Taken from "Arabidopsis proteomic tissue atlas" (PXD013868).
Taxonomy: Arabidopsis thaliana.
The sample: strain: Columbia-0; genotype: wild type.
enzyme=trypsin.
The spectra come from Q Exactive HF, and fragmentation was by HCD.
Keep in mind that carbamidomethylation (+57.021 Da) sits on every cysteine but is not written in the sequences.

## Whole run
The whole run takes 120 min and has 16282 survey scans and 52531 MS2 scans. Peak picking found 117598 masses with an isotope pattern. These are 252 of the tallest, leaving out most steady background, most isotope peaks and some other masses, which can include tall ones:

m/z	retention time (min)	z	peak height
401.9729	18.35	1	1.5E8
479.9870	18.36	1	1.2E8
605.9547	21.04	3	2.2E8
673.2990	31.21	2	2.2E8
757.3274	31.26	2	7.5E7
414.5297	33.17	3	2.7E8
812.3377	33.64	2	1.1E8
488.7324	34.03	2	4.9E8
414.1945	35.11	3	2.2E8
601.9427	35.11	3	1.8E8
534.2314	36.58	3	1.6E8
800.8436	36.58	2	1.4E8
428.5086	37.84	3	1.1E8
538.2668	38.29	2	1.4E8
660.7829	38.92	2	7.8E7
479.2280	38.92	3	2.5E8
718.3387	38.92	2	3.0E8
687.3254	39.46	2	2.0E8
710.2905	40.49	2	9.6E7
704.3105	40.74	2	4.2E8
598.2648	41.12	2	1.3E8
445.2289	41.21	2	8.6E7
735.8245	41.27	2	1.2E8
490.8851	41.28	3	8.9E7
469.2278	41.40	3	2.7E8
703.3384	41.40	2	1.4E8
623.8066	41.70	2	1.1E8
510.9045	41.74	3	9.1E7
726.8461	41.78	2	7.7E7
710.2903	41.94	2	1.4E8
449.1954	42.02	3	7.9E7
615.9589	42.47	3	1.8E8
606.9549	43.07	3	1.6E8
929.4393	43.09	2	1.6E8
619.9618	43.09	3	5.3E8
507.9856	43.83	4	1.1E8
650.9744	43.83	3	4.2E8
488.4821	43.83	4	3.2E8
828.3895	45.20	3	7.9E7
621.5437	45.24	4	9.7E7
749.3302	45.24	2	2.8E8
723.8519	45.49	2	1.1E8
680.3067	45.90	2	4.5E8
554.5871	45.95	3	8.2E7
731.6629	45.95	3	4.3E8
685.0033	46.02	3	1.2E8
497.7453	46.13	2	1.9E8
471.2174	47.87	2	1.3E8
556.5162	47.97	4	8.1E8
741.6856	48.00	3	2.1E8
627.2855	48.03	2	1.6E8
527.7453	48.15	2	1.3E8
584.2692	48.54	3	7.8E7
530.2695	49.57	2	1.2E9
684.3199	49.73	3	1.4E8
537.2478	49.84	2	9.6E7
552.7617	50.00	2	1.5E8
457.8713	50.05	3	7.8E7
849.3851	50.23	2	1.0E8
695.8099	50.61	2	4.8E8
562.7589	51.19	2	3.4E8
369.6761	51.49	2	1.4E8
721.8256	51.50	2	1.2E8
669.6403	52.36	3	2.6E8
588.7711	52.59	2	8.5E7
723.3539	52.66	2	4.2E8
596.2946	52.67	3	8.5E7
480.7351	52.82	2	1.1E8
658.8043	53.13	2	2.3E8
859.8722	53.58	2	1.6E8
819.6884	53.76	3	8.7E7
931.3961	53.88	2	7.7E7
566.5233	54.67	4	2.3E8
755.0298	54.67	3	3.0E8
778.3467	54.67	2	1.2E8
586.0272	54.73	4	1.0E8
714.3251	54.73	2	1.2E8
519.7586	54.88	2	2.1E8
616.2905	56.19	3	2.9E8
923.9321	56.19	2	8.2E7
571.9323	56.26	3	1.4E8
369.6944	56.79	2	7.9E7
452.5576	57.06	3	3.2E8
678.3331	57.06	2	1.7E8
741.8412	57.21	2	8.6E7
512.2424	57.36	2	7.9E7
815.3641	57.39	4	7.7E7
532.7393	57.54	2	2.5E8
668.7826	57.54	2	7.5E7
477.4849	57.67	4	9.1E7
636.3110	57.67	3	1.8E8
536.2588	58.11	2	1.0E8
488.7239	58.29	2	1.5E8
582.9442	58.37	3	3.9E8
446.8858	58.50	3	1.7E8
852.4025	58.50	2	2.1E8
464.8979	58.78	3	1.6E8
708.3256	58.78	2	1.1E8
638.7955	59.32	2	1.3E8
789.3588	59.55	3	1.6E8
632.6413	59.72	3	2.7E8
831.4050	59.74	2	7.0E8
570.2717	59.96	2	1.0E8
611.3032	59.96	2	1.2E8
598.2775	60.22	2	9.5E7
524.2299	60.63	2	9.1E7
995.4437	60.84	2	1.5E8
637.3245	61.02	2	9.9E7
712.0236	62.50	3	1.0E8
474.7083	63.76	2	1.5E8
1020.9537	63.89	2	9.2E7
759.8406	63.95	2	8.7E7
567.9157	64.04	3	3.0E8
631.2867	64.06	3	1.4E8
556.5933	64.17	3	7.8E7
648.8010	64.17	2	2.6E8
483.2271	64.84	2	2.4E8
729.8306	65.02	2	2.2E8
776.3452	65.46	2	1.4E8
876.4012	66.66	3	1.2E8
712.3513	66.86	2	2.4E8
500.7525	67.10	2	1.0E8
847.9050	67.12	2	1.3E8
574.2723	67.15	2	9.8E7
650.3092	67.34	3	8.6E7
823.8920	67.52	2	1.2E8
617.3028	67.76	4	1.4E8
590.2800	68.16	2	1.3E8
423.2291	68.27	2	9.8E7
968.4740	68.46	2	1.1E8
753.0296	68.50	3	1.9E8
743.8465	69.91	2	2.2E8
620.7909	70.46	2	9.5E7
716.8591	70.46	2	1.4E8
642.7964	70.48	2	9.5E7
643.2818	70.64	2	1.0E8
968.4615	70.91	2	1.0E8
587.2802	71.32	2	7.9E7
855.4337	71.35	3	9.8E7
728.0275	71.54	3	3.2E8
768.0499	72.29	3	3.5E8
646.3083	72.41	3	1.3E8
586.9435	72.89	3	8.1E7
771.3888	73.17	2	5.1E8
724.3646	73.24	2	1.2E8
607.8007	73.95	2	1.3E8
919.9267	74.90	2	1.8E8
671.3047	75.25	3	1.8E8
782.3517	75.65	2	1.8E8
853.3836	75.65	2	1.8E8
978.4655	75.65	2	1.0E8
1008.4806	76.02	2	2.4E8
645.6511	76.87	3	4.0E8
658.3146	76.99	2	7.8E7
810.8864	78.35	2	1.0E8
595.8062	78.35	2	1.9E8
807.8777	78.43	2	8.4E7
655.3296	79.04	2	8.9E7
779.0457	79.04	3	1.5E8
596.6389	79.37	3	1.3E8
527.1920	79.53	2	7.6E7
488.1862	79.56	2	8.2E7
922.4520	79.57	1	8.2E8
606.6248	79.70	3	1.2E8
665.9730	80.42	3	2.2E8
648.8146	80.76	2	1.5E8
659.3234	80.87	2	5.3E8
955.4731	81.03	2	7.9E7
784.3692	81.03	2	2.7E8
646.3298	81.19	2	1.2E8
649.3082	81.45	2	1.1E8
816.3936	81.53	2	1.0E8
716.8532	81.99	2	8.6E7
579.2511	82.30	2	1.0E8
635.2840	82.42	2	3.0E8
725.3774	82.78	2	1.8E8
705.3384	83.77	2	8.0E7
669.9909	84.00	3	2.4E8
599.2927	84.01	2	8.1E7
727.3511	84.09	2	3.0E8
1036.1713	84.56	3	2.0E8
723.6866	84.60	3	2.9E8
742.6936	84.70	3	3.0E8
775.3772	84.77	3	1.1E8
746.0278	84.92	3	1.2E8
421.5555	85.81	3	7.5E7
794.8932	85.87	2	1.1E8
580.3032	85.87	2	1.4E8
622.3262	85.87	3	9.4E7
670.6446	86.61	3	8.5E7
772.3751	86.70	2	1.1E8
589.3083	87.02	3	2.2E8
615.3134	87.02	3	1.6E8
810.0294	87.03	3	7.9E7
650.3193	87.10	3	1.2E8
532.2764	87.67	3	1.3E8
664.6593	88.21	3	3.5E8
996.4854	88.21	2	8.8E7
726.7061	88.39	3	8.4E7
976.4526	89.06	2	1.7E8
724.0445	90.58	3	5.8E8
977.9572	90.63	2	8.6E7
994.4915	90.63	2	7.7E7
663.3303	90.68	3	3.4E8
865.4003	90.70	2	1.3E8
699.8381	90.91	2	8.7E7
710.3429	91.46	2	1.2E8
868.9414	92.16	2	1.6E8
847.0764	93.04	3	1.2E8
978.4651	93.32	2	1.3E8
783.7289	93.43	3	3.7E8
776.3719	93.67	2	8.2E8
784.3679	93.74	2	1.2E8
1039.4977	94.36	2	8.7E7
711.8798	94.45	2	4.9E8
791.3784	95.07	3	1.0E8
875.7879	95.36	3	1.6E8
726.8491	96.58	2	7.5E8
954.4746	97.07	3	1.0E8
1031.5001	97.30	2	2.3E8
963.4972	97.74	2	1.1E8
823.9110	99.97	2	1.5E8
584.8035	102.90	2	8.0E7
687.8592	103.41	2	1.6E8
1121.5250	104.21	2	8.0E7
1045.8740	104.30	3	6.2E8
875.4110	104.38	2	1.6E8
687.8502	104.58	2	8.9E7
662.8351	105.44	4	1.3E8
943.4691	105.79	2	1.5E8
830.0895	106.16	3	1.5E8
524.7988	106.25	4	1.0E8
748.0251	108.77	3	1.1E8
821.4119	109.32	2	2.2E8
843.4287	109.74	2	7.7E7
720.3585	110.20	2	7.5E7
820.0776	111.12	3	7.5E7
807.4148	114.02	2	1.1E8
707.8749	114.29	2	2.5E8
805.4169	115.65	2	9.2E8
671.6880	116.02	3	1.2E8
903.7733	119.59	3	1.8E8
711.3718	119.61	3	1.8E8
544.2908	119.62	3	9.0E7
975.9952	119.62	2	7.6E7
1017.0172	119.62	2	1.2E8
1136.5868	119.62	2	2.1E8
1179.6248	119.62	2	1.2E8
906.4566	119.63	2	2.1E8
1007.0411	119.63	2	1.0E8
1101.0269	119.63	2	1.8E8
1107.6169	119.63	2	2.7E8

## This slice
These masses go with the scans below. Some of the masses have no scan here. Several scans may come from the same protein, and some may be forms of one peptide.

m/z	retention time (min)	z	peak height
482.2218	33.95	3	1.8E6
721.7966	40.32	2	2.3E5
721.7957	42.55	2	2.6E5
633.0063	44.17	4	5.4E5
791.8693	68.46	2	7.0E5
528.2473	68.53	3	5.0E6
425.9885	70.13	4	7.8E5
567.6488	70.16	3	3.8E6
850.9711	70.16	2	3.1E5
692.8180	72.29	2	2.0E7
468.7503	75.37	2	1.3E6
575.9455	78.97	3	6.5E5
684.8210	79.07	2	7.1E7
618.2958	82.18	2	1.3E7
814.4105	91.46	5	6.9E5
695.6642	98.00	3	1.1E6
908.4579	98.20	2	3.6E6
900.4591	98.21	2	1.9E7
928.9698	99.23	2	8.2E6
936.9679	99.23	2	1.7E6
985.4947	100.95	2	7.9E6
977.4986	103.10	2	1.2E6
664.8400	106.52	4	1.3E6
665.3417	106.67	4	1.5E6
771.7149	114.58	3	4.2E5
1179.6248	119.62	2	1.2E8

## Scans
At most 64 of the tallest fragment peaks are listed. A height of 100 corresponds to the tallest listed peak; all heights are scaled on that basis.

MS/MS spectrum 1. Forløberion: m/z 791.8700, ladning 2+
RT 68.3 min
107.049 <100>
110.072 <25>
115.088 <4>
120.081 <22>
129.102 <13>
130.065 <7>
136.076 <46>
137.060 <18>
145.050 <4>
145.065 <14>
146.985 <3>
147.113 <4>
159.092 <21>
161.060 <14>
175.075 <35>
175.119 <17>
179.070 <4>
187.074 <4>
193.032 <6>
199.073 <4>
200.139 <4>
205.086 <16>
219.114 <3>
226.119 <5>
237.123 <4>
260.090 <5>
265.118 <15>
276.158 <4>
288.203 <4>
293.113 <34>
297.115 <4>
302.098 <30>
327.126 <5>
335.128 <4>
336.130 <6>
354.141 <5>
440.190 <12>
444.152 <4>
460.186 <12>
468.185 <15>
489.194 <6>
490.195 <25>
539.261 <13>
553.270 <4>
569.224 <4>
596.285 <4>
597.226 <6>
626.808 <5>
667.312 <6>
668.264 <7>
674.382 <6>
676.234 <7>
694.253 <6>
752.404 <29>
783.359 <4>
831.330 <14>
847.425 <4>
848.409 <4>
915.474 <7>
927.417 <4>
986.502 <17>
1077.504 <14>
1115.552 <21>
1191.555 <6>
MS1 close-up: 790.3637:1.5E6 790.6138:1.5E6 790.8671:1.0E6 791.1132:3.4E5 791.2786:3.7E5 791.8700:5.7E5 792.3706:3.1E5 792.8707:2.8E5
Assignments: 175.12 is y1; 752.40 is y6; 915.47 is y7; 986.50 is y8; 1115.55 is y9; 626.81 is y10^2; 260.09 is b3; 468.19 is b5; 597.23 is b6; 668.26 is b7; 831.33 is b8; 440.19 is a5; 783.36 is p-NH3^2; 110.07 is immonium H; 120.08 is immonium F; 136.08 is immonium Y
Peptide: GSDAHEAYPFLYGR
Certainty: near certain, 99%
Source protein: Uncharacterized protein (AN1_LOCUS1855, A0A654EBN1)

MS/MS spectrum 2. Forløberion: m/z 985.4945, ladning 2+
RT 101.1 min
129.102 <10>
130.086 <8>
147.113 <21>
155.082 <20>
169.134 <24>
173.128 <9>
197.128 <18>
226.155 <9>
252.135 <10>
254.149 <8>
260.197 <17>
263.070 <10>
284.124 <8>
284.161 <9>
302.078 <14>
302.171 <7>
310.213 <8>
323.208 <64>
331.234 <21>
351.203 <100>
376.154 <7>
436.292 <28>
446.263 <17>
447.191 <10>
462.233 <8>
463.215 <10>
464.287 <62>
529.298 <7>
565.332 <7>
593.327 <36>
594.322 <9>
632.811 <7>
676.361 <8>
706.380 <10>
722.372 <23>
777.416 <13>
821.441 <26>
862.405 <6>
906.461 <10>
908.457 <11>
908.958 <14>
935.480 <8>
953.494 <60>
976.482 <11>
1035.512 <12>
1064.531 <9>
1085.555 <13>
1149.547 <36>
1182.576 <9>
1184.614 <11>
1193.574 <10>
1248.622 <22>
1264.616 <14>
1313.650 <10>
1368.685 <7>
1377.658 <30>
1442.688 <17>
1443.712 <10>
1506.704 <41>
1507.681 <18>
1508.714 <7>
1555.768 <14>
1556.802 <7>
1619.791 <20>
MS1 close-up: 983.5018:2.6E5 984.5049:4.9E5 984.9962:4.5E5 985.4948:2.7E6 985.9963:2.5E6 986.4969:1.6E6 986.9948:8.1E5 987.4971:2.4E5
Assignments: 147.11 is y1; 260.20 is y2; 331.23 is y3; 446.26 is y4; 706.38 is y6; 777.42 is y7; 906.46 is y8; 1035.51 is y9; 1149.55 is y10; 1248.62 is y11; 1377.66 is y12; 1506.70 is y13; 1619.79 is y14; 908.46 is y16^2; 155.08 is b2; 252.14 is b3; 351.20 is b4; 464.29 is b5; 593.33 is b6; 722.37 is b7; 821.44 is b8; 935.48 is b9; 1064.53 is b10; 1193.57 is b11; 1264.62 is b12; 129.10 is y1-H2O; 130.09 is y1-NH3; 529.30 is y5-CH4SO; 1085.56 is y10-CH4SO; 1184.61 is y11-CH4SO; 323.21 is a4; 436.29 is a5; 565.33 is a6; 953.49 is p-CH4SO^2; 976.48 is p-H2O^2; 169.13 is internal-PV-CO; 197.13 is internal-PV; 254.15 is internal-GPV; 263.07 is internal-M(ox)D; 310.21 is internal-PVI; 376.15 is internal-LM(ox)D; 447.19 is internal-ALM(ox)D; 908.96 is y16^2 isotope
Peptide: PGPVIEEVNEEALM(ox)DAIK
Certainty: near certain, 99%
Source protein: Nascent polypeptide-associated complex subunit alpha-like protein 4 (At4g10480, Q9SZY1)

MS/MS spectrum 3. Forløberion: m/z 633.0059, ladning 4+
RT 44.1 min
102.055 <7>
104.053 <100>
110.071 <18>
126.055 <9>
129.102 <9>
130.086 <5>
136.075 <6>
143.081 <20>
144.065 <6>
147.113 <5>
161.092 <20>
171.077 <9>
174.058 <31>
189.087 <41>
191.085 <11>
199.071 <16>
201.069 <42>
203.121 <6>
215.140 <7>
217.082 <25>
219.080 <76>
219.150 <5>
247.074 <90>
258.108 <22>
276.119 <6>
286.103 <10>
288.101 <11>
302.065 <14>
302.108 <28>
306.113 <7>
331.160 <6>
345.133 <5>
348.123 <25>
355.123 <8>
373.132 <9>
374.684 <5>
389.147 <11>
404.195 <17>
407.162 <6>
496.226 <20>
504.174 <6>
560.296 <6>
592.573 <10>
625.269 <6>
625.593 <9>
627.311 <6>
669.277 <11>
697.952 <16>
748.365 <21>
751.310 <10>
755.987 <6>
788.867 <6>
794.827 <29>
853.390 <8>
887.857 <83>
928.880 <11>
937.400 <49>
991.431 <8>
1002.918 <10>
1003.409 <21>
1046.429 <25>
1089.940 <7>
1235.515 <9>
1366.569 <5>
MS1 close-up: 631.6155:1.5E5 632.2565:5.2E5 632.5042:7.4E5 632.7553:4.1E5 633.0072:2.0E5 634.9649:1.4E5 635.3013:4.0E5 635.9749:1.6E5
Assignments: 147.11 is y1; 404.20 is y3; 560.30 is y4; 748.37 is y6; 374.68 is y6^2; 991.43 is y8; 496.23 is y8^2; 1235.52 is y10; 751.31 is y12^2; 794.83 is y13^2; 887.86 is y15^2; 937.40 is y16^2; 625.27 is y16^3; 1002.92 is y17^2; 1046.43 is y18^2; 697.95 is y18^3; 1089.94 is y19^2; 247.07 is b2; 348.12 is b3; 129.10 is y1-H2O; 130.09 is y1-NH3; 928.88 is y16-NH3^2; 504.17 is b5-H2O; 219.08 is a2; 161.09 is internal-TS-CO; 171.08 is internal-TS-H2O; 189.09 is internal-TS; 199.07 is internal-DT-H2O; 217.08 is internal-DT; 258.11 is internal-TSS-H2O; 276.12 is internal-TSS; 288.10 is internal-SSM-H2O; 306.11 is internal-SSM; 407.16 is internal-TSSM; 102.06 is immonium E; 104.05 is immonium M; 110.07 is immonium H
Peptide: MDTSSMVGESHEEDNEGMRPCK as its M+3 isotope
Certainty: near certain, 99%
Source protein: tRNA (adenine(58)-N(1))-methyltransferase (T15N1_90, Q9LYK0)

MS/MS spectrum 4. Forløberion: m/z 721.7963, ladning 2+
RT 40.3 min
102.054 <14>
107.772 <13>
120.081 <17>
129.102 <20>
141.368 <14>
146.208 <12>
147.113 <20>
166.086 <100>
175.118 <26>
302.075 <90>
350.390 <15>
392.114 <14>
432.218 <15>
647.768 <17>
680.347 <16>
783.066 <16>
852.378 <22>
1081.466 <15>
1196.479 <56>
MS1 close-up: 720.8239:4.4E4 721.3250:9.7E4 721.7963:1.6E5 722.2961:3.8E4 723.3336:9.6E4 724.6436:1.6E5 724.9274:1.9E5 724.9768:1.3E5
Assignments: 175.12 is y1; 432.22 is y3; 680.35 is y5; 852.38 is y7; 1081.47 is y9; 1196.48 is y10; 102.05 is immonium E; 120.08 is immonium F
Peptide: VM(ox)DDNGDTFEQR
Certainty: near certain, 99%
Source protein: hypothetical protein (AT9943_LOCUS10479, A0A7G2EJF0)

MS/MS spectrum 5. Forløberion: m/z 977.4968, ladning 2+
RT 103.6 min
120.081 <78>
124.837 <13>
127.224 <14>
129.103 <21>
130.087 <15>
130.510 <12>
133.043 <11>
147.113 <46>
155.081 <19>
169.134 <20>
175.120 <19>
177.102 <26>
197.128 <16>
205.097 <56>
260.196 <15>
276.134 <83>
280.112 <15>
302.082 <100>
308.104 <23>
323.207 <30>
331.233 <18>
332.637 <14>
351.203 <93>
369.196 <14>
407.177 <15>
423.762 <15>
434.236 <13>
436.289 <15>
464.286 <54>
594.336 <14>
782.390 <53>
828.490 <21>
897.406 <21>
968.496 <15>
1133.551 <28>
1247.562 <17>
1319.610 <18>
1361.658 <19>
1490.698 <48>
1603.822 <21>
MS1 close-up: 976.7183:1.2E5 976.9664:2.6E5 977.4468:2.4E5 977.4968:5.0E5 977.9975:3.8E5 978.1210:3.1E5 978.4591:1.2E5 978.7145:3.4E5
Relative to scan 2, this peptide measures about 16.00 Da lighter. Recurring here: scan 2's b2, b4, b5, y1, y2 and y3. Shifted by that mass: that scan's y10 to 1133.55, y12 to 1361.66, y13 to 1490.70.
Assignments: 147.11 is y1; 260.20 is y2; 331.23 is y3; 1133.55 is y10; 1361.66 is y12; 1490.70 is y13; 155.08 is b2; 351.20 is b4; 464.29 is b5; 129.10 is y1-H2O; 130.09 is y1-NH3; 323.21 is a4; 436.29 is a5; 968.50 is p-H2O^2
Peptide: PGPVIEEVNEEALMDAIK
Certainty: very likely, 90%
Source protein: Nascent polypeptide-associated complex subunit alpha-like protein 4 (At4g10480, Q9SZY1)

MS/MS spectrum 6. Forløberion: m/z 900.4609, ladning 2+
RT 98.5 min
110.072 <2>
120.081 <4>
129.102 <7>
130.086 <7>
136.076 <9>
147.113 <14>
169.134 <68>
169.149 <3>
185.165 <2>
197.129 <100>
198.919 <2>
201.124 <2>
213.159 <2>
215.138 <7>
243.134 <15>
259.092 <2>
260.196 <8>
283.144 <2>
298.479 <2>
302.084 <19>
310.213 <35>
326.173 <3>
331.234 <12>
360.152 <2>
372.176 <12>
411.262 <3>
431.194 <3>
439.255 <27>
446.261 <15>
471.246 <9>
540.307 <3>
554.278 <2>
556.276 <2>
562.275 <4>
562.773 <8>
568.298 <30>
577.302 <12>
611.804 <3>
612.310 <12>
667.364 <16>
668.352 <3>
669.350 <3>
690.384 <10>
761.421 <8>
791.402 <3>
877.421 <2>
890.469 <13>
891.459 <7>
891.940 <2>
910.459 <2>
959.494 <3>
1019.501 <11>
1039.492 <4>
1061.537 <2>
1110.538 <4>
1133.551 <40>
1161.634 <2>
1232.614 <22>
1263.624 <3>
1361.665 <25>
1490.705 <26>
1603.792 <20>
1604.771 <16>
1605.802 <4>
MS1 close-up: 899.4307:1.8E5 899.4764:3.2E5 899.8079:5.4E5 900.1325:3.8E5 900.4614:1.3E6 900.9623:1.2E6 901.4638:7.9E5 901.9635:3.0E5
Against scan 5, the neutral mass is about 154.07 Da lighter. The peaks in common include scan 5's y1, y2, y3, y10, y12 and y13. Shifted by that mass: that scan's b4 to 197.13 (b2 here), b5 to 310.21 (b3 here).
Assignments: 147.11 is y1; 260.20 is y2; 331.23 is y3; 446.26 is y4; 577.30 is y5; 690.38 is y6; 761.42 is y7; 890.47 is y8; 1019.50 is y9; 1133.55 is y10; 1232.61 is y11; 1361.67 is y12; 1490.71 is y13; 1603.79 is y14; 197.13 is b2; 310.21 is b3; 439.26 is b4; 568.30 is b5; 667.36 is b6; 910.46 is b8; 1039.49 is b9; 1110.54 is b10; 129.10 is y1-H2O; 130.09 is y1-NH3; 169.13 is a2; 411.26 is a4; 891.46 is p-H2O^2; 891.94 is p-NH3^2; 185.17 is internal-VI-CO; 213.16 is internal-VI; 215.14 is internal-IE-CO; 243.13 is internal-IE; 259.09 is internal-EE; 372.18 is internal-IEE; 431.19 is internal-ALMD; 471.25 is internal-VIEE
Peptide: PVIEEVNEEALMDAIK
Certainty: near certain, 99%
Source protein: Nascent polypeptide-associated complex subunit alpha-like protein 4 (At4g10480, Q9SZY1)

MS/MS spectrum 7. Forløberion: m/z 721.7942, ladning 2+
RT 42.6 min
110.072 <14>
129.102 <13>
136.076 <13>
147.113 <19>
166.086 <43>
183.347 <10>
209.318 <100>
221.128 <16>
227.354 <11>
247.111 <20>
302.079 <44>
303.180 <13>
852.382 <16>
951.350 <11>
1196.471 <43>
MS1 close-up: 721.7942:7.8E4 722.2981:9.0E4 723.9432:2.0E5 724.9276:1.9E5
Assignments: 303.18 is y2; 852.38 is y7; 1196.47 is y10; 247.11 is b2
Peptide: VM(ox)DDNGDTFEQR
Certainty: very likely, 90%
Source protein: hypothetical protein (AT9943_LOCUS10479, A0A7G2EJF0)

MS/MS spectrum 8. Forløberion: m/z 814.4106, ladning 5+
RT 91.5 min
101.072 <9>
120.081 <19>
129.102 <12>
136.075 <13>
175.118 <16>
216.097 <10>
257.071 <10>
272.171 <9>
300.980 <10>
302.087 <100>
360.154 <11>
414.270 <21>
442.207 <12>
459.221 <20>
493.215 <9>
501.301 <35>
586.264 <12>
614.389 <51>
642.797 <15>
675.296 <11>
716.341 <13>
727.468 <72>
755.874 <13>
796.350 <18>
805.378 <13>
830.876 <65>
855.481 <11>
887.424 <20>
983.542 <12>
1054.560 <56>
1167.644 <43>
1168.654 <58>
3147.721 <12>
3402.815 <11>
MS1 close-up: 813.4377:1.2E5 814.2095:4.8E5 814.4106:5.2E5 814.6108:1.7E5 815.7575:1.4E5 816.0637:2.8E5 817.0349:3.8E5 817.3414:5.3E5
Assignments: 414.27 is y4; 501.30 is y5; 614.39 is y6; 727.47 is y7; 586.26 is b9^2; 642.80 is b10^2; 716.34 is b11^2; 830.88 is b13^2; 887.42 is b14^2; 129.10 is y1-H2O; 120.08 is immonium F; 136.08 is immonium Y
Peptide: REFPEHPDYLFNDIVDTKEHDPTVSGGGSVIISPLGK as its M+2 isotope
Certainty: very likely, 90%
Source protein: Nitrilase 3 (NIT3, P46010)

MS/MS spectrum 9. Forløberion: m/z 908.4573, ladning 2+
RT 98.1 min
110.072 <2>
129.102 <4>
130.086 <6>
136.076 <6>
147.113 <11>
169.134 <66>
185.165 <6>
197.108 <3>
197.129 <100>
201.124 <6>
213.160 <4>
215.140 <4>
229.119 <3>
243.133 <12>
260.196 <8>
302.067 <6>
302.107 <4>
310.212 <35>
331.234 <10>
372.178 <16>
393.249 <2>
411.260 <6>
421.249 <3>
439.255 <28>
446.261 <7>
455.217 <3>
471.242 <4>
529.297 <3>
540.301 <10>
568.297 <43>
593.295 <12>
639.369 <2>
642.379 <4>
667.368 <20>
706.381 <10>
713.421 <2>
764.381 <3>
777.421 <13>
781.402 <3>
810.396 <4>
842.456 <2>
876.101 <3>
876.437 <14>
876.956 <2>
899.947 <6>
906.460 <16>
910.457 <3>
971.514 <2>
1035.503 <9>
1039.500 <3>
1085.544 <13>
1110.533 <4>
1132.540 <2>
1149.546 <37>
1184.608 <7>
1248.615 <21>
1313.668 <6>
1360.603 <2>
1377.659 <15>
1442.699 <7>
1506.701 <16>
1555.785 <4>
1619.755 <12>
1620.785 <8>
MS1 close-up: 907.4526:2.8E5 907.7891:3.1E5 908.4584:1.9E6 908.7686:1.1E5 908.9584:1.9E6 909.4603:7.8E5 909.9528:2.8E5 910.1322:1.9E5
Against scan 6, the neutral mass is about 15.99 Da heavier. Shared peaks include that scan's b6, b8, b9, b10, y1, y2, y3 and y4. Shifted by that mass: that scan's y5 to 593.30, y6 to 706.38, y7 to 777.42, y8 to 906.46, y9 to 1035.50.
Assignments: 147.11 is y1; 260.20 is y2; 331.23 is y3; 446.26 is y4; 593.30 is y5; 706.38 is y6; 777.42 is y7; 906.46 is y8; 1035.50 is y9; 1149.55 is y10; 1248.62 is y11; 1377.66 is y12; 1506.70 is y13; 810.40 is y14^2; 197.13 is b2; 310.21 is b3; 439.26 is b4; 568.30 is b5; 667.37 is b6; 781.40 is b7; 910.46 is b8; 1039.50 is b9; 1110.53 is b10; 129.10 is y1-H2O; 130.09 is y1-NH3; 529.30 is y5-CH4SO; 642.38 is y6-CH4SO; 713.42 is y7-CH4SO; 842.46 is y8-CH4SO; 1085.54 is y10-CH4SO; 1442.70 is y13-CH4SO; 1555.79 is y14-CH4SO; 421.25 is b4-H2O; 764.38 is b7-NH3; 169.13 is a2; 411.26 is a4; 540.30 is a5; 639.37 is a6; 899.95 is p-NH3^2; 185.17 is internal-VI-CO; 201.12 is internal-EV-CO; 213.16 is internal-VI; 215.14 is internal-IE-CO; 229.12 is internal-EV; 243.13 is internal-IE; 372.18 is internal-IEE; 471.24 is internal-VIEE
Peptide: PVIEEVNEEALM(ox)DAIK
Certainty: near certain, 99%
Source protein: Nascent polypeptide-associated complex subunit alpha-like protein 4 (At4g10480, Q9SZY1)

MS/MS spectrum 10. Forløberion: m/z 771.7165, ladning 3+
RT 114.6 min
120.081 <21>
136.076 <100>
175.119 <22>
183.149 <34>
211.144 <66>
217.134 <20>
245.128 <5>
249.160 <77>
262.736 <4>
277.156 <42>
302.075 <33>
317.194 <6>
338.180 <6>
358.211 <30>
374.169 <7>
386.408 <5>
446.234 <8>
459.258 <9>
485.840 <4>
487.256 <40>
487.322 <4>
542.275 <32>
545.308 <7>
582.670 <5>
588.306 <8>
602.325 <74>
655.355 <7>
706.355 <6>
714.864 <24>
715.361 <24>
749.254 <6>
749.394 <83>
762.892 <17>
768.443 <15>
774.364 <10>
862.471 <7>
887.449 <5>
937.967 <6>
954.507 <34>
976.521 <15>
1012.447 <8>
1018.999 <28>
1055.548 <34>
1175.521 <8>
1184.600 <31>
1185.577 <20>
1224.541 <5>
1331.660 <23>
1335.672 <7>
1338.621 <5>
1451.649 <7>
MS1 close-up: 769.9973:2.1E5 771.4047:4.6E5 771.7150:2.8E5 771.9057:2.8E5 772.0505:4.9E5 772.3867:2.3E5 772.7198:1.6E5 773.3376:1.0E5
Assignments: 175.12 is y1; 317.19 is y3; 446.23 is y4; 545.31 is y5; 602.33 is y6; 749.39 is y7; 862.47 is y8; 976.52 is y9; 1335.67 is y12; 1019.00 is y18^2; 277.16 is b2; 1224.54 is b10; 1451.65 is b12; 774.36 is b13-NH3^2; 249.16 is a2; 338.18 is internal-SIH; 120.08 is immonium F; 136.08 is immonium Y
Peptide: YLYSNSIHDMLNIFGVEAAR
Certainty: near certain, 99%
Source protein: DNA-directed RNA polymerase I subunit 1 (NRPA1, Q9SVY0)

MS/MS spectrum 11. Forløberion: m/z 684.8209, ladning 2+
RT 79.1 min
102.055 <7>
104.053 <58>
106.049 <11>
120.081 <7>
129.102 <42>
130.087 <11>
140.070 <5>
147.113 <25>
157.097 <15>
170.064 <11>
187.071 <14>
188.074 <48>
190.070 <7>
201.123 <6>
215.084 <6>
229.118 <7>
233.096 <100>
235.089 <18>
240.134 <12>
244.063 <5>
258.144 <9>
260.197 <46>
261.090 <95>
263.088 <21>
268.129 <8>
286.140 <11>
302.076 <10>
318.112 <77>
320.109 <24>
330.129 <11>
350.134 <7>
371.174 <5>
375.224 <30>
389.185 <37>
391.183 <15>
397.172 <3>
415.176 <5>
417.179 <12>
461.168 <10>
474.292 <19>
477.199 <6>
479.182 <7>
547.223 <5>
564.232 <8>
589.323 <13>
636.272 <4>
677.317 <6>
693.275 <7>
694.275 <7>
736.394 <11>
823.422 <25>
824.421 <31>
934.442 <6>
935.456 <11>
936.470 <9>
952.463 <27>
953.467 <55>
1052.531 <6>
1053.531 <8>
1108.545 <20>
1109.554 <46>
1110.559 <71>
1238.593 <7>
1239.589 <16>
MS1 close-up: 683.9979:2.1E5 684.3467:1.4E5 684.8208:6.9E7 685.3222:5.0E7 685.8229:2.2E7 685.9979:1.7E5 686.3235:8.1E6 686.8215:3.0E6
Assignments: 147.11 is y1; 260.20 is y2; 375.22 is y3; 474.29 is y4; 589.32 is y5; 736.39 is y6; 823.42 is y7; 952.46 is y8; 1108.55 is y10; 261.09 is b2; 318.11 is b3; 417.18 is b4; 129.10 is y1-H2O; 130.09 is y1-NH3; 233.10 is a2; 389.19 is a4; 157.10 is internal-GV; 187.07 is internal-EG; 201.12 is internal-VE-CO; 229.12 is internal-VE; 268.13 is internal-EGV-H2O; 286.14 is internal-EGV; 330.13 is internal-DVD; 350.13 is internal-SFD; 477.20 is internal-FDVD; 102.06 is immonium E; 104.05 is immonium M; 120.08 is immonium F
Peptide: MEGVESFDVDIK
Certainty: near certain, 99%
Source protein: Copper transport protein ATX1 (ATX1, Q94BT9)

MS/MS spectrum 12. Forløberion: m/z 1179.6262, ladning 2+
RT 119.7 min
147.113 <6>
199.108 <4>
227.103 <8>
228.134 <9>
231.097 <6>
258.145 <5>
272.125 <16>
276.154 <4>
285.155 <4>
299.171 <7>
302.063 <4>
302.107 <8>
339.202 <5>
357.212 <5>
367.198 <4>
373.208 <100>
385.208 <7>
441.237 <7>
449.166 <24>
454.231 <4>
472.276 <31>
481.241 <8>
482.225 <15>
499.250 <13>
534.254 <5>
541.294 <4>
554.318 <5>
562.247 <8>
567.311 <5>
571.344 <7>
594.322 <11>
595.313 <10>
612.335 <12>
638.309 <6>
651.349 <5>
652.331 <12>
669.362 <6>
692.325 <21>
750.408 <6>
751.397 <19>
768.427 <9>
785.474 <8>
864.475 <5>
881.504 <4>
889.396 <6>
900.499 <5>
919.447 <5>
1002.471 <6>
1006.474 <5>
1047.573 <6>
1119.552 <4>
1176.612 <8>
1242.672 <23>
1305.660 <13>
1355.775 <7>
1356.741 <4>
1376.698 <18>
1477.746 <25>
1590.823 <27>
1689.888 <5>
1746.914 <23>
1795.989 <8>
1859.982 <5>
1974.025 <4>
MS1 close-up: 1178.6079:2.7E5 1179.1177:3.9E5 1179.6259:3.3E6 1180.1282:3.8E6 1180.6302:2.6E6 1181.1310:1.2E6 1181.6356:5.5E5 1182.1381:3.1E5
Assignments: 147.11 is y1; 276.15 is y2; 373.21 is y3; 472.28 is y4; 571.34 is y5; 785.47 is y7; 900.50 is y8; 1047.57 is y9; 1176.61 is y10; 1305.66 is y11; 1376.70 is y12; 1477.75 is y13; 1590.82 is y14; 1689.89 is y15; 1746.91 is y16; 1859.98 is y17; 1974.03 is y18; 272.13 is b3; 385.21 is b4; 499.25 is b5; 612.34 is b6; 669.36 is b7; 768.43 is b8; 881.50 is b9; 258.15 is y2-H2O; 554.32 is y5-NH3; 367.20 is b4-H2O; 481.24 is b5-H2O; 482.23 is b5-NH3; 594.32 is b6-H2O; 595.31 is b6-NH3; 651.35 is b7-H2O; 652.33 is b7-NH3; 750.41 is b8-H2O; 751.40 is b8-NH3; 864.48 is b9-NH3; 357.21 is a4; 199.11 is internal-PE-CO; 227.10 is internal-PE; 228.13 is internal-LN; 285.16 is internal-NLG; 299.17 is internal-ALN
Peptide: EAALNLGVLTAEEFDTLVVPEK
Certainty: near certain, 99%
Source protein: Fumarate hydratase 1, mitochondrial (FUM1, P93033)

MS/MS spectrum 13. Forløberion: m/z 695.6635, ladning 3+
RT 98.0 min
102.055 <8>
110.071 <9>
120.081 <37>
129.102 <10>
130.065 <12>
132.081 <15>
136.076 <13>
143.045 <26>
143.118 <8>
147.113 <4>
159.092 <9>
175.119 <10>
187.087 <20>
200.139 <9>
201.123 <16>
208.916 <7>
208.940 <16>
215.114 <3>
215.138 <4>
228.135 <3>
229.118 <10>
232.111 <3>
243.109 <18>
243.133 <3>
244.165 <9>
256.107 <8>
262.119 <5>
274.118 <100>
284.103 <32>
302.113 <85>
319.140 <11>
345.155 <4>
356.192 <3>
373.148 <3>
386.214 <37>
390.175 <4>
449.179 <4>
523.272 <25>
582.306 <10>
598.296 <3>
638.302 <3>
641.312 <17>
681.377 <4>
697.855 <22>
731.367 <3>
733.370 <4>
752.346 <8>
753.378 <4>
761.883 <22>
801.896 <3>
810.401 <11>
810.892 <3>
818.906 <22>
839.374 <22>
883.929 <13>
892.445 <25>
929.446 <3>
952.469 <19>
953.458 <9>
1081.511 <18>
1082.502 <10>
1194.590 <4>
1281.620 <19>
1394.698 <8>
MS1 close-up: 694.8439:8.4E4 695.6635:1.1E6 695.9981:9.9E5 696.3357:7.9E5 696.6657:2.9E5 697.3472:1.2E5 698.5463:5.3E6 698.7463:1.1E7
Assignments: 175.12 is y1; 386.21 is y3; 523.27 is y4; 638.30 is y5; 752.35 is y6; 839.37 is y7; 952.47 is y8; 1081.51 is y9; 1194.59 is y10; 1281.62 is y11; 641.31 is y11^2; 1394.70 is y12; 697.86 is y12^2; 733.37 is y13^2; 761.88 is y14^2; 818.91 is y15^2; 892.45 is y16^2; 302.11 is b2; 449.18 is b3; 753.38 is y14-NH3^2; 810.40 is y15-NH3^2; 883.93 is y16-NH3^2; 284.10 is b2-H2O; 274.12 is a2; 201.12 is internal-LS; 215.14 is internal-LE-CO; 243.11 is internal-NGA; 243.13 is internal-LE; 262.12 is internal-FN; 319.14 is internal-FNG; 356.19 is internal-NGAL; 390.18 is internal-FNGA; 102.06 is immonium E; 110.07 is immonium H; 120.08 is immonium F; 159.09 is immonium W
Peptide: DWFNGALSLELSNDHPNR
Certainty: near certain, 99%
Source protein: hypothetical protein (AT9943_LOCUS10479, A0A7G2EJF0)

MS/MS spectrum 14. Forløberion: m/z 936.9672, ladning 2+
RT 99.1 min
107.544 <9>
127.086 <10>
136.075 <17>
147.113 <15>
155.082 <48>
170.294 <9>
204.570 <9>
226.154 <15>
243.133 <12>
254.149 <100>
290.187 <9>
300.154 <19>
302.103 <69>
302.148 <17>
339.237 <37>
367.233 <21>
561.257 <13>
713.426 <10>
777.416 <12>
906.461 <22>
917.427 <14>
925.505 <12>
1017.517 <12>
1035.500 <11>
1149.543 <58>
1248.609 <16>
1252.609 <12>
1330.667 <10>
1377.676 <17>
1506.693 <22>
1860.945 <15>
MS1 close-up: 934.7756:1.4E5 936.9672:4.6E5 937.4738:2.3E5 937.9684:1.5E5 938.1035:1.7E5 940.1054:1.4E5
Relative to scan 9, the neutral mass is about 57.02 Da heavier. The peaks in common include that scan's y1, y7, y8, y9, y10, y11 and y13. Shifted by that mass: scan 9's b2 to 254.15 (b3 here), b3 to 367.23 (b4 here).
Assignments: 147.11 is y1; 777.42 is y7; 906.46 is y8; 1035.50 is y9; 1149.54 is y10; 1248.61 is y11; 1506.69 is y13; 155.08 is b2; 254.15 is b3; 367.23 is b4; 127.09 is a2; 226.15 is a3; 339.24 is a4; 243.13 is internal-IE; 300.15 is internal-DAI
Peptide: GPVIEEVNEEALM(ox)DAIK
Certainty: near certain, 99%
Source protein: Nascent polypeptide-associated complex subunit alpha-like protein 4 (At4g10480, Q9SZY1)

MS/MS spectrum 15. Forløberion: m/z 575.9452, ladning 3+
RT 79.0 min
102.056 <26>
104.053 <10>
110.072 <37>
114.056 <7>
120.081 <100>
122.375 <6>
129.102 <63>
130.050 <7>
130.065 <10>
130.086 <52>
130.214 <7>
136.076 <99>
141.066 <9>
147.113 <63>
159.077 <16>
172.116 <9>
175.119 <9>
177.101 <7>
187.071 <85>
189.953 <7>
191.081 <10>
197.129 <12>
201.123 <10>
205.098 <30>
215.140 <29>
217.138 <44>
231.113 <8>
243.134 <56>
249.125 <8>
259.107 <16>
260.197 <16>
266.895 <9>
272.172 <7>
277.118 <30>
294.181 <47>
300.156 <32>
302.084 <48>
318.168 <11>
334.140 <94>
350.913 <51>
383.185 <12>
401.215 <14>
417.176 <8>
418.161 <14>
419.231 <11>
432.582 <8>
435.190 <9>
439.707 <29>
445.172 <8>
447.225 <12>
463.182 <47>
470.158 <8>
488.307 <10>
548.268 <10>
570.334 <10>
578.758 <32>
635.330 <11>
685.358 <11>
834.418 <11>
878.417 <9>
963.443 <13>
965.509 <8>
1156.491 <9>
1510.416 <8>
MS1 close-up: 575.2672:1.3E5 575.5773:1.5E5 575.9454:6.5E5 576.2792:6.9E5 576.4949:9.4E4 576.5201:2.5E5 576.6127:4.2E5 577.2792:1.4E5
Assignments: 147.11 is y1; 294.18 is y2; 570.33 is y4; 685.36 is y5; 963.44 is y7; 114.06 is b1; 635.33 is b5; 318.17 is b5^2; 878.42 is b7; 439.71 is b7^2; 1156.49 is b9; 578.76 is b9^2; 129.10 is y1-H2O; 130.09 is y1-NH3; 102.06 is immonium E; 110.07 is immonium H; 120.08 is immonium F; 136.08 is immonium Y
Peptide: (ac)-AHRVEQDYDYLFK
Certainty: near certain, 99%
Source protein: Ras-related protein RABA2d (RABA2D, Q9FIF9)

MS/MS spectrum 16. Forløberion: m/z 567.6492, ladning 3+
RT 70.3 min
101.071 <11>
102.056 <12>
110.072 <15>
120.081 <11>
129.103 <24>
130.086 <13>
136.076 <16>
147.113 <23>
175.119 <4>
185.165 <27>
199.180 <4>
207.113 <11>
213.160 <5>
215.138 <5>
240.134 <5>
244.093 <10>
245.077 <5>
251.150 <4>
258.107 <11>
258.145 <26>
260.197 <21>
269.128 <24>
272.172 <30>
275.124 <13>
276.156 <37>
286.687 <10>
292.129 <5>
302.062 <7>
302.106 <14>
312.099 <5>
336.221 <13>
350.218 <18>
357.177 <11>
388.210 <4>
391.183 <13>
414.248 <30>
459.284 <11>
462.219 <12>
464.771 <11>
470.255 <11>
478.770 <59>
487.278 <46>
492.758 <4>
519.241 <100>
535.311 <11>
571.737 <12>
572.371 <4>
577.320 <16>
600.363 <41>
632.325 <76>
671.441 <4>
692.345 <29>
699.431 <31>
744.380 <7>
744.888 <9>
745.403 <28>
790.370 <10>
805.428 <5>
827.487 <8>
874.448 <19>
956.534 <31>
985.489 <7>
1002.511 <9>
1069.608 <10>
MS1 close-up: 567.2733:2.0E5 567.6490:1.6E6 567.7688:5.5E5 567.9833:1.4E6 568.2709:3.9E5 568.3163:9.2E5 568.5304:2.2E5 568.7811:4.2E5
Assignments: 147.11 is y1; 276.16 is y2; 391.18 is y3; 462.22 is y4; 519.24 is y5; 632.33 is y6; 745.40 is y7; 874.45 is y8; 1002.51 is y9; 744.89 is y13^2; 213.16 is b2; 350.22 is b3; 487.28 is b4; 600.36 is b5; 699.43 is b6; 827.49 is b7; 414.25 is b7^2; 956.53 is b8; 478.77 is b8^2; 1069.61 is b9; 535.31 is b9^2; 129.10 is y1-H2O; 130.09 is y1-NH3; 258.15 is y2-H2O; 985.49 is y9-NH3; 492.76 is y9-H2O^2; 470.26 is b8-NH3^2; 185.17 is a2; 459.28 is a4; 572.37 is a5; 244.09 is internal-GAD; 245.08 is internal-DE; 251.15 is internal-HI; 258.11 is internal-QE; 275.12 is internal-HH; 357.18 is internal-VQE; 388.21 is internal-HHI; 101.07 is immonium Q; 102.06 is immonium E; 110.07 is immonium H
Peptide: IVHHIVQELLGADEK
Certainty: near certain, 99%
Source protein: Eukaryotic translation initiation factor isoform 4G-1 (EIF(ISO)4G1, Q93ZT6)

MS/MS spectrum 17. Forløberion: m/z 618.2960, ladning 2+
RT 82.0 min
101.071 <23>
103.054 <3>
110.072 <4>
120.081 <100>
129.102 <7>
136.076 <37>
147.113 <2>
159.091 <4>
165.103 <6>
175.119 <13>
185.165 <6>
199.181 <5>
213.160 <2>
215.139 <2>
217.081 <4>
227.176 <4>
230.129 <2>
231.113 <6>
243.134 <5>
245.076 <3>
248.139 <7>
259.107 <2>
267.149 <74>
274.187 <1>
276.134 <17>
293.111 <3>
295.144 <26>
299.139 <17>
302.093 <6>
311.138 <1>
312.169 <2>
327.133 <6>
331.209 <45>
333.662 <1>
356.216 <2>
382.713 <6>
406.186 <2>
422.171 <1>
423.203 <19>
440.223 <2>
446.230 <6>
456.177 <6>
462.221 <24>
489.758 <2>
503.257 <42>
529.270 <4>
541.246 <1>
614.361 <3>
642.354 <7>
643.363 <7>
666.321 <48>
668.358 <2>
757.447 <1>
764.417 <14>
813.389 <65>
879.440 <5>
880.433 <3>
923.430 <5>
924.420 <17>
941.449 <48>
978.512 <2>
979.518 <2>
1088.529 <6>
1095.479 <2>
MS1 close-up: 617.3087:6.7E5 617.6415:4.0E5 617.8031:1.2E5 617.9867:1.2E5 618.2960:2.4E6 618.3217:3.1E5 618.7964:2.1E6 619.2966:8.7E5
Assignments: 175.12 is y1; 274.19 is y2; 331.21 is y3; 503.26 is y5; 666.32 is y6; 333.66 is y6^2; 813.39 is y7; 941.45 is y8; 295.14 is b2; 423.20 is b3; 923.43 is y8-H2O; 924.42 is y8-NH3; 462.22 is y8-H2O^2; 267.15 is a2; 248.14 is internal-FQ-CO; 276.13 is internal-FQ; 311.14 is internal-FY; 101.07 is immonium Q; 120.08 is immonium F; 136.08 is immonium Y
Peptide: FFQFYGDGVR
Certainty: near certain, 99%
Source protein: Monooxygenase 2 (MO2, O81816)

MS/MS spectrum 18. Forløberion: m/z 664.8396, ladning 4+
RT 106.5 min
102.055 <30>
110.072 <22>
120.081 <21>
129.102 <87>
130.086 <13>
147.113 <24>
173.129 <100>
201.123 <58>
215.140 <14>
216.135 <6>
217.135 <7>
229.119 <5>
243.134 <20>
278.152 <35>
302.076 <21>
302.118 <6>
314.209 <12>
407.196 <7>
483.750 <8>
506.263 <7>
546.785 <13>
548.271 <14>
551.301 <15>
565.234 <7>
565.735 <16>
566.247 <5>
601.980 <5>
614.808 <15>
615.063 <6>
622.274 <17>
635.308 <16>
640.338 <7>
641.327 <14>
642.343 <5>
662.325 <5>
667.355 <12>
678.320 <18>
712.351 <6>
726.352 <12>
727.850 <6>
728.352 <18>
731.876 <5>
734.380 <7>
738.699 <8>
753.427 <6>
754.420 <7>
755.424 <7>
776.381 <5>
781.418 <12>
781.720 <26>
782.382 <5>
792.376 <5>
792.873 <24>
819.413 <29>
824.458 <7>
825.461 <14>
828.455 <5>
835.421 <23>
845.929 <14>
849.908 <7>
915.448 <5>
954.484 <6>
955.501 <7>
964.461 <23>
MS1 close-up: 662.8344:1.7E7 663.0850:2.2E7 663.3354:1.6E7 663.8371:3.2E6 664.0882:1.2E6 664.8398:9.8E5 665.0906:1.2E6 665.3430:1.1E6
Assignments: 147.11 is y1; 278.15 is y2; 407.20 is y3; 506.26 is y4; 635.31 is y5; 734.38 is y6; 835.42 is y7; 964.46 is y8; 546.79 is y9^2; 667.36 is y12^2; 731.88 is y13^2; 781.42 is y14^2; 845.93 is y15^2; 738.70 is y19^3; 781.72 is y20^3; 819.41 is y21^3; 614.81 is y21^4; 201.12 is b2; 314.21 is b3; 483.75 is b8^2; 548.27 is b9^2; 662.33 is b11^2; 726.35 is b13^2; 129.10 is y1-H2O; 130.09 is y1-NH3; 173.13 is a2; 215.14 is internal-IE-CO; 229.12 is internal-EV; 243.13 is internal-IE; 102.06 is immonium E; 110.07 is immonium H; 615.06 is y21^4 isotope
Peptide: SLIEKEEHEVEGAIKETVEVEMK
Certainty: near certain, 99%
Source protein: SWI/SNF complex subunit SWI3B (SWI3B, Q84JG2)

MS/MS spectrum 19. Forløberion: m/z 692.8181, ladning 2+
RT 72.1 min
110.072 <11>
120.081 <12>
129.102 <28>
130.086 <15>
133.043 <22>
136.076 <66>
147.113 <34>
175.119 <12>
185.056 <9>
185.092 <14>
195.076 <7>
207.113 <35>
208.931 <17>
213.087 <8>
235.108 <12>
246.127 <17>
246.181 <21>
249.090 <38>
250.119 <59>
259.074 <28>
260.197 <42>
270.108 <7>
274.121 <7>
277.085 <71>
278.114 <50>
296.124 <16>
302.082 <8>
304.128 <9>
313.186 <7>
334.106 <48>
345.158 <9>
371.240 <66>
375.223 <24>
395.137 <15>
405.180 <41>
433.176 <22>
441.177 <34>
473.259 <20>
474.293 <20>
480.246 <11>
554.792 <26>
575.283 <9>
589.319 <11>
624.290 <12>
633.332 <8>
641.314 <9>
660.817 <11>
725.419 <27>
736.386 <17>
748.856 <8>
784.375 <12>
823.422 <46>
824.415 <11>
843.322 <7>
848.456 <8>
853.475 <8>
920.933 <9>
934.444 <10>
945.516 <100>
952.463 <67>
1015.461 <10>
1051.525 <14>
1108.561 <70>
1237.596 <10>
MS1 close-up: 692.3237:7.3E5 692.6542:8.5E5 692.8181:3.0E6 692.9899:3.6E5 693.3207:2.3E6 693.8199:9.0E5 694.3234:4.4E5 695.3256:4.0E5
Compared with scan 11, the neutral mass is about 15.99 Da heavier. Shared peaks include scan 11's y2, y3, y4, y5, y6, y7, y8 and y10. Shifted by that mass: scan 11's b2 to 277.09, b3 to 334.11, b4 to 433.18.
Assignments: 147.11 is y1; 260.20 is y2; 375.22 is y3; 474.29 is y4; 589.32 is y5; 736.39 is y6; 823.42 is y7; 952.46 is y8; 1051.53 is y9; 1108.56 is y10; 1237.60 is y11; 277.09 is b2; 334.11 is b3; 433.18 is b4; 129.10 is y1-H2O; 130.09 is y1-NH3; 934.44 is y8-H2O; 213.09 is b2-CH4SO; 259.07 is b2-H2O; 270.11 is b3-CH4SO; 249.09 is a2; 405.18 is a4; 660.82 is p-CH4SO^2; 120.08 is immonium F
Peptide: M(ox)EGVESFDVDIK
Certainty: near certain, 99%
Source protein: Copper transport protein ATX1 (ATX1, Q94BT9)

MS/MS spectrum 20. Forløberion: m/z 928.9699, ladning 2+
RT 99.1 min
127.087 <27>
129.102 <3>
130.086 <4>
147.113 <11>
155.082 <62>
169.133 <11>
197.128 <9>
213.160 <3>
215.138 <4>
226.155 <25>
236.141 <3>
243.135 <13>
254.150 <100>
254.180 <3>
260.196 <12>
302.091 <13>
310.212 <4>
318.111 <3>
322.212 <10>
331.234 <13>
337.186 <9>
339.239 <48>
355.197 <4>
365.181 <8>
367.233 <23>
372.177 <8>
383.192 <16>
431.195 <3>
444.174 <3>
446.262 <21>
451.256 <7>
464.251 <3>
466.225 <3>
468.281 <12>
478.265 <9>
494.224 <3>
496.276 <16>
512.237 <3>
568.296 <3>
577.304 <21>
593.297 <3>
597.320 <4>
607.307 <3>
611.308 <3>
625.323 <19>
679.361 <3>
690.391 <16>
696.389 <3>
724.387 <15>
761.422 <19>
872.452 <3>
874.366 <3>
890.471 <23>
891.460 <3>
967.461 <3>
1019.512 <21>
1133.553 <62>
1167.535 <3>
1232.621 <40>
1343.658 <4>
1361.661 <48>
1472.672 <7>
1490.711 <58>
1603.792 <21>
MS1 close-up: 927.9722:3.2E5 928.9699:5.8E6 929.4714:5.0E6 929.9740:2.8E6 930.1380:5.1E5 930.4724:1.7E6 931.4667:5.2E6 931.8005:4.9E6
Against scan 14, this peptide measures about 15.99 Da lighter. Shared peaks include that scan's b2, b3, b4 and y1. Shifted by that mass: that scan's y7 to 761.42, y8 to 890.47, y9 to 1019.51, y10 to 1133.55, y11 to 1232.62.
Assignments: 147.11 is y1; 260.20 is y2; 331.23 is y3; 446.26 is y4; 577.30 is y5; 690.39 is y6; 761.42 is y7; 890.47 is y8; 1019.51 is y9; 1133.55 is y10; 1232.62 is y11; 1361.66 is y12; 1490.71 is y13; 1603.79 is y14; 155.08 is b2; 254.15 is b3; 367.23 is b4; 496.28 is b5; 625.32 is b6; 724.39 is b7; 129.10 is y1-H2O; 130.09 is y1-NH3; 872.45 is y8-H2O; 1343.66 is y12-H2O; 891.46 is y16-H2O^2; 236.14 is b3-H2O; 478.27 is b5-H2O; 607.31 is b6-H2O; 127.09 is a2; 226.16 is a3; 339.24 is a4; 468.28 is a5; 597.32 is a6; 696.39 is a7; 169.13 is internal-PV-CO; 197.13 is internal-PV; 213.16 is internal-VI; 215.14 is internal-IE-CO; 243.14 is internal-IE; 310.21 is internal-PVI; 318.11 is internal-MDA; 372.18 is internal-IEE; 431.20 is internal-ALMD; 444.17 is internal-NEEA; 568.30 is internal-PVIEE
Peptide: GPVIEEVNEEALMDAIK
Certainty: near certain, 99%
Source protein: Nascent polypeptide-associated complex subunit alpha-like protein 4 (At4g10480, Q9SZY1)

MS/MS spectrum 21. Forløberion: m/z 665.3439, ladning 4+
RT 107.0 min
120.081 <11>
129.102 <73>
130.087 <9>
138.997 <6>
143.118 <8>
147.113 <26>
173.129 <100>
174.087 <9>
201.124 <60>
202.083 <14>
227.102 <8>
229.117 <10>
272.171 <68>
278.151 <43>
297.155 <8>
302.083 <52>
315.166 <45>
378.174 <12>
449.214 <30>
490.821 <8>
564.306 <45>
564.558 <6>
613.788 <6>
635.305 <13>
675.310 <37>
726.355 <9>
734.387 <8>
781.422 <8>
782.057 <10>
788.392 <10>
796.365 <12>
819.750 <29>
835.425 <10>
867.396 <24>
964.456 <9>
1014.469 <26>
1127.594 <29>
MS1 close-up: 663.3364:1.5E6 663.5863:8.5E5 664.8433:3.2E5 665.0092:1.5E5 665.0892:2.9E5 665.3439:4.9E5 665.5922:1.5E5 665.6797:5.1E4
Assignments: 147.11 is y1; 278.15 is y2; 635.31 is y5; 734.39 is y6; 835.43 is y7; 964.46 is y8; 781.42 is y14^2; 201.12 is b2; 726.36 is b13^2; 129.10 is y1-H2O; 130.09 is y1-NH3; 173.13 is a2
Peptide: SLIEKEEHEVEGAIKETVEVEMK as its M+2 isotope
Certainty: very likely, 90%
Source protein: SWI/SNF complex subunit SWI3B (SWI3B, Q84JG2)

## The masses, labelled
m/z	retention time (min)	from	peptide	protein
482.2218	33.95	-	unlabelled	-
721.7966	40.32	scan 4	VM(ox)DDNGDTFEQR	hypothetical protein (A0A7G2EJF0)
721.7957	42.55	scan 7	VM(ox)DDNGDTFEQR	hypothetical protein (A0A7G2EJF0)
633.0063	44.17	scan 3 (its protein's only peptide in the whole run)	MDTSSMVGESHEEDNEGMRPCK as its M+3 isotope	tRNA (adenine(58)-N(1))-methyltransferase (Q9LYK0) (rests on one peptide)
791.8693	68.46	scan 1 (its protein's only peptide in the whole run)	GSDAHEAYPFLYGR	Uncharacterized protein (A0A654EBN1) (rests on one peptide)
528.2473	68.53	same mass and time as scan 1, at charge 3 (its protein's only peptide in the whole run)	GSDAHEAYPFLYGR	Uncharacterized protein (A0A654EBN1) (rests on one peptide)
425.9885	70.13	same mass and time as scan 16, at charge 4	IVHHIVQELLGADEK	EIF(ISO)4G1
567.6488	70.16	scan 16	IVHHIVQELLGADEK	EIF(ISO)4G1
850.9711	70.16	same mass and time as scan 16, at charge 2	IVHHIVQELLGADEK	EIF(ISO)4G1
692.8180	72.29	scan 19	M(ox)EGVESFDVDIK	ATX1
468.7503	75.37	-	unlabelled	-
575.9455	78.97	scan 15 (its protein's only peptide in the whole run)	(ac)-AHRVEQDYDYLFK	RABA2D (rests on one peptide)
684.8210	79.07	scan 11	MEGVESFDVDIK	ATX1
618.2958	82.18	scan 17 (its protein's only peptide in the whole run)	FFQFYGDGVR	MO2 (rests on one peptide)
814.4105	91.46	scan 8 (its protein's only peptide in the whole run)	REFPEHPDYLFNDIVDTKEHDPTVSGGGSVIISPLGK as its M+2 isotope	NIT3 (rests on one peptide)
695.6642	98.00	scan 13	DWFNGALSLELSNDHPNR	hypothetical protein (A0A7G2EJF0)
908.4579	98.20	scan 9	PVIEEVNEEALM(ox)DAIK	At4g10480
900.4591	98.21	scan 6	PVIEEVNEEALMDAIK	At4g10480
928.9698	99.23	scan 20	GPVIEEVNEEALMDAIK	At4g10480
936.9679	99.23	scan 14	GPVIEEVNEEALM(ox)DAIK	At4g10480
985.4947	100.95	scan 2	PGPVIEEVNEEALM(ox)DAIK	At4g10480
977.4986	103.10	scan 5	PGPVIEEVNEEALMDAIK	At4g10480
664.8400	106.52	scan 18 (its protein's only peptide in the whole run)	SLIEKEEHEVEGAIKETVEVEMK	SWI3B (rests on one peptide)
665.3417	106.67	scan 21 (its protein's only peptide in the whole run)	SLIEKEEHEVEGAIKETVEVEMK as its M+2 isotope	SWI3B (rests on one peptide)
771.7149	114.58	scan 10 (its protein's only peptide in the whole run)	YLYSNSIHDMLNIFGVEAAR	NRPA1 (rests on one peptide)
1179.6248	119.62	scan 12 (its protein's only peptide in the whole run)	EAALNLGVLTAEEFDTLVVPEK	FUM1 (rests on one peptide)

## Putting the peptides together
- Scans 2, 5, 6, 9, 14 and 20: 3 peptides of Nascent polypeptide-associated complex subunit alpha-like protein 4 (At4g10480, Q9SZY1). These scans cover residues 2-19 of its 212 residues.
- Scans 4, 7 and 13: 2 peptides of hypothetical protein (AT9943_LOCUS10479, A0A7G2EJF0). These scans cover residues 363-374 and 507-524 of its 1010 residues.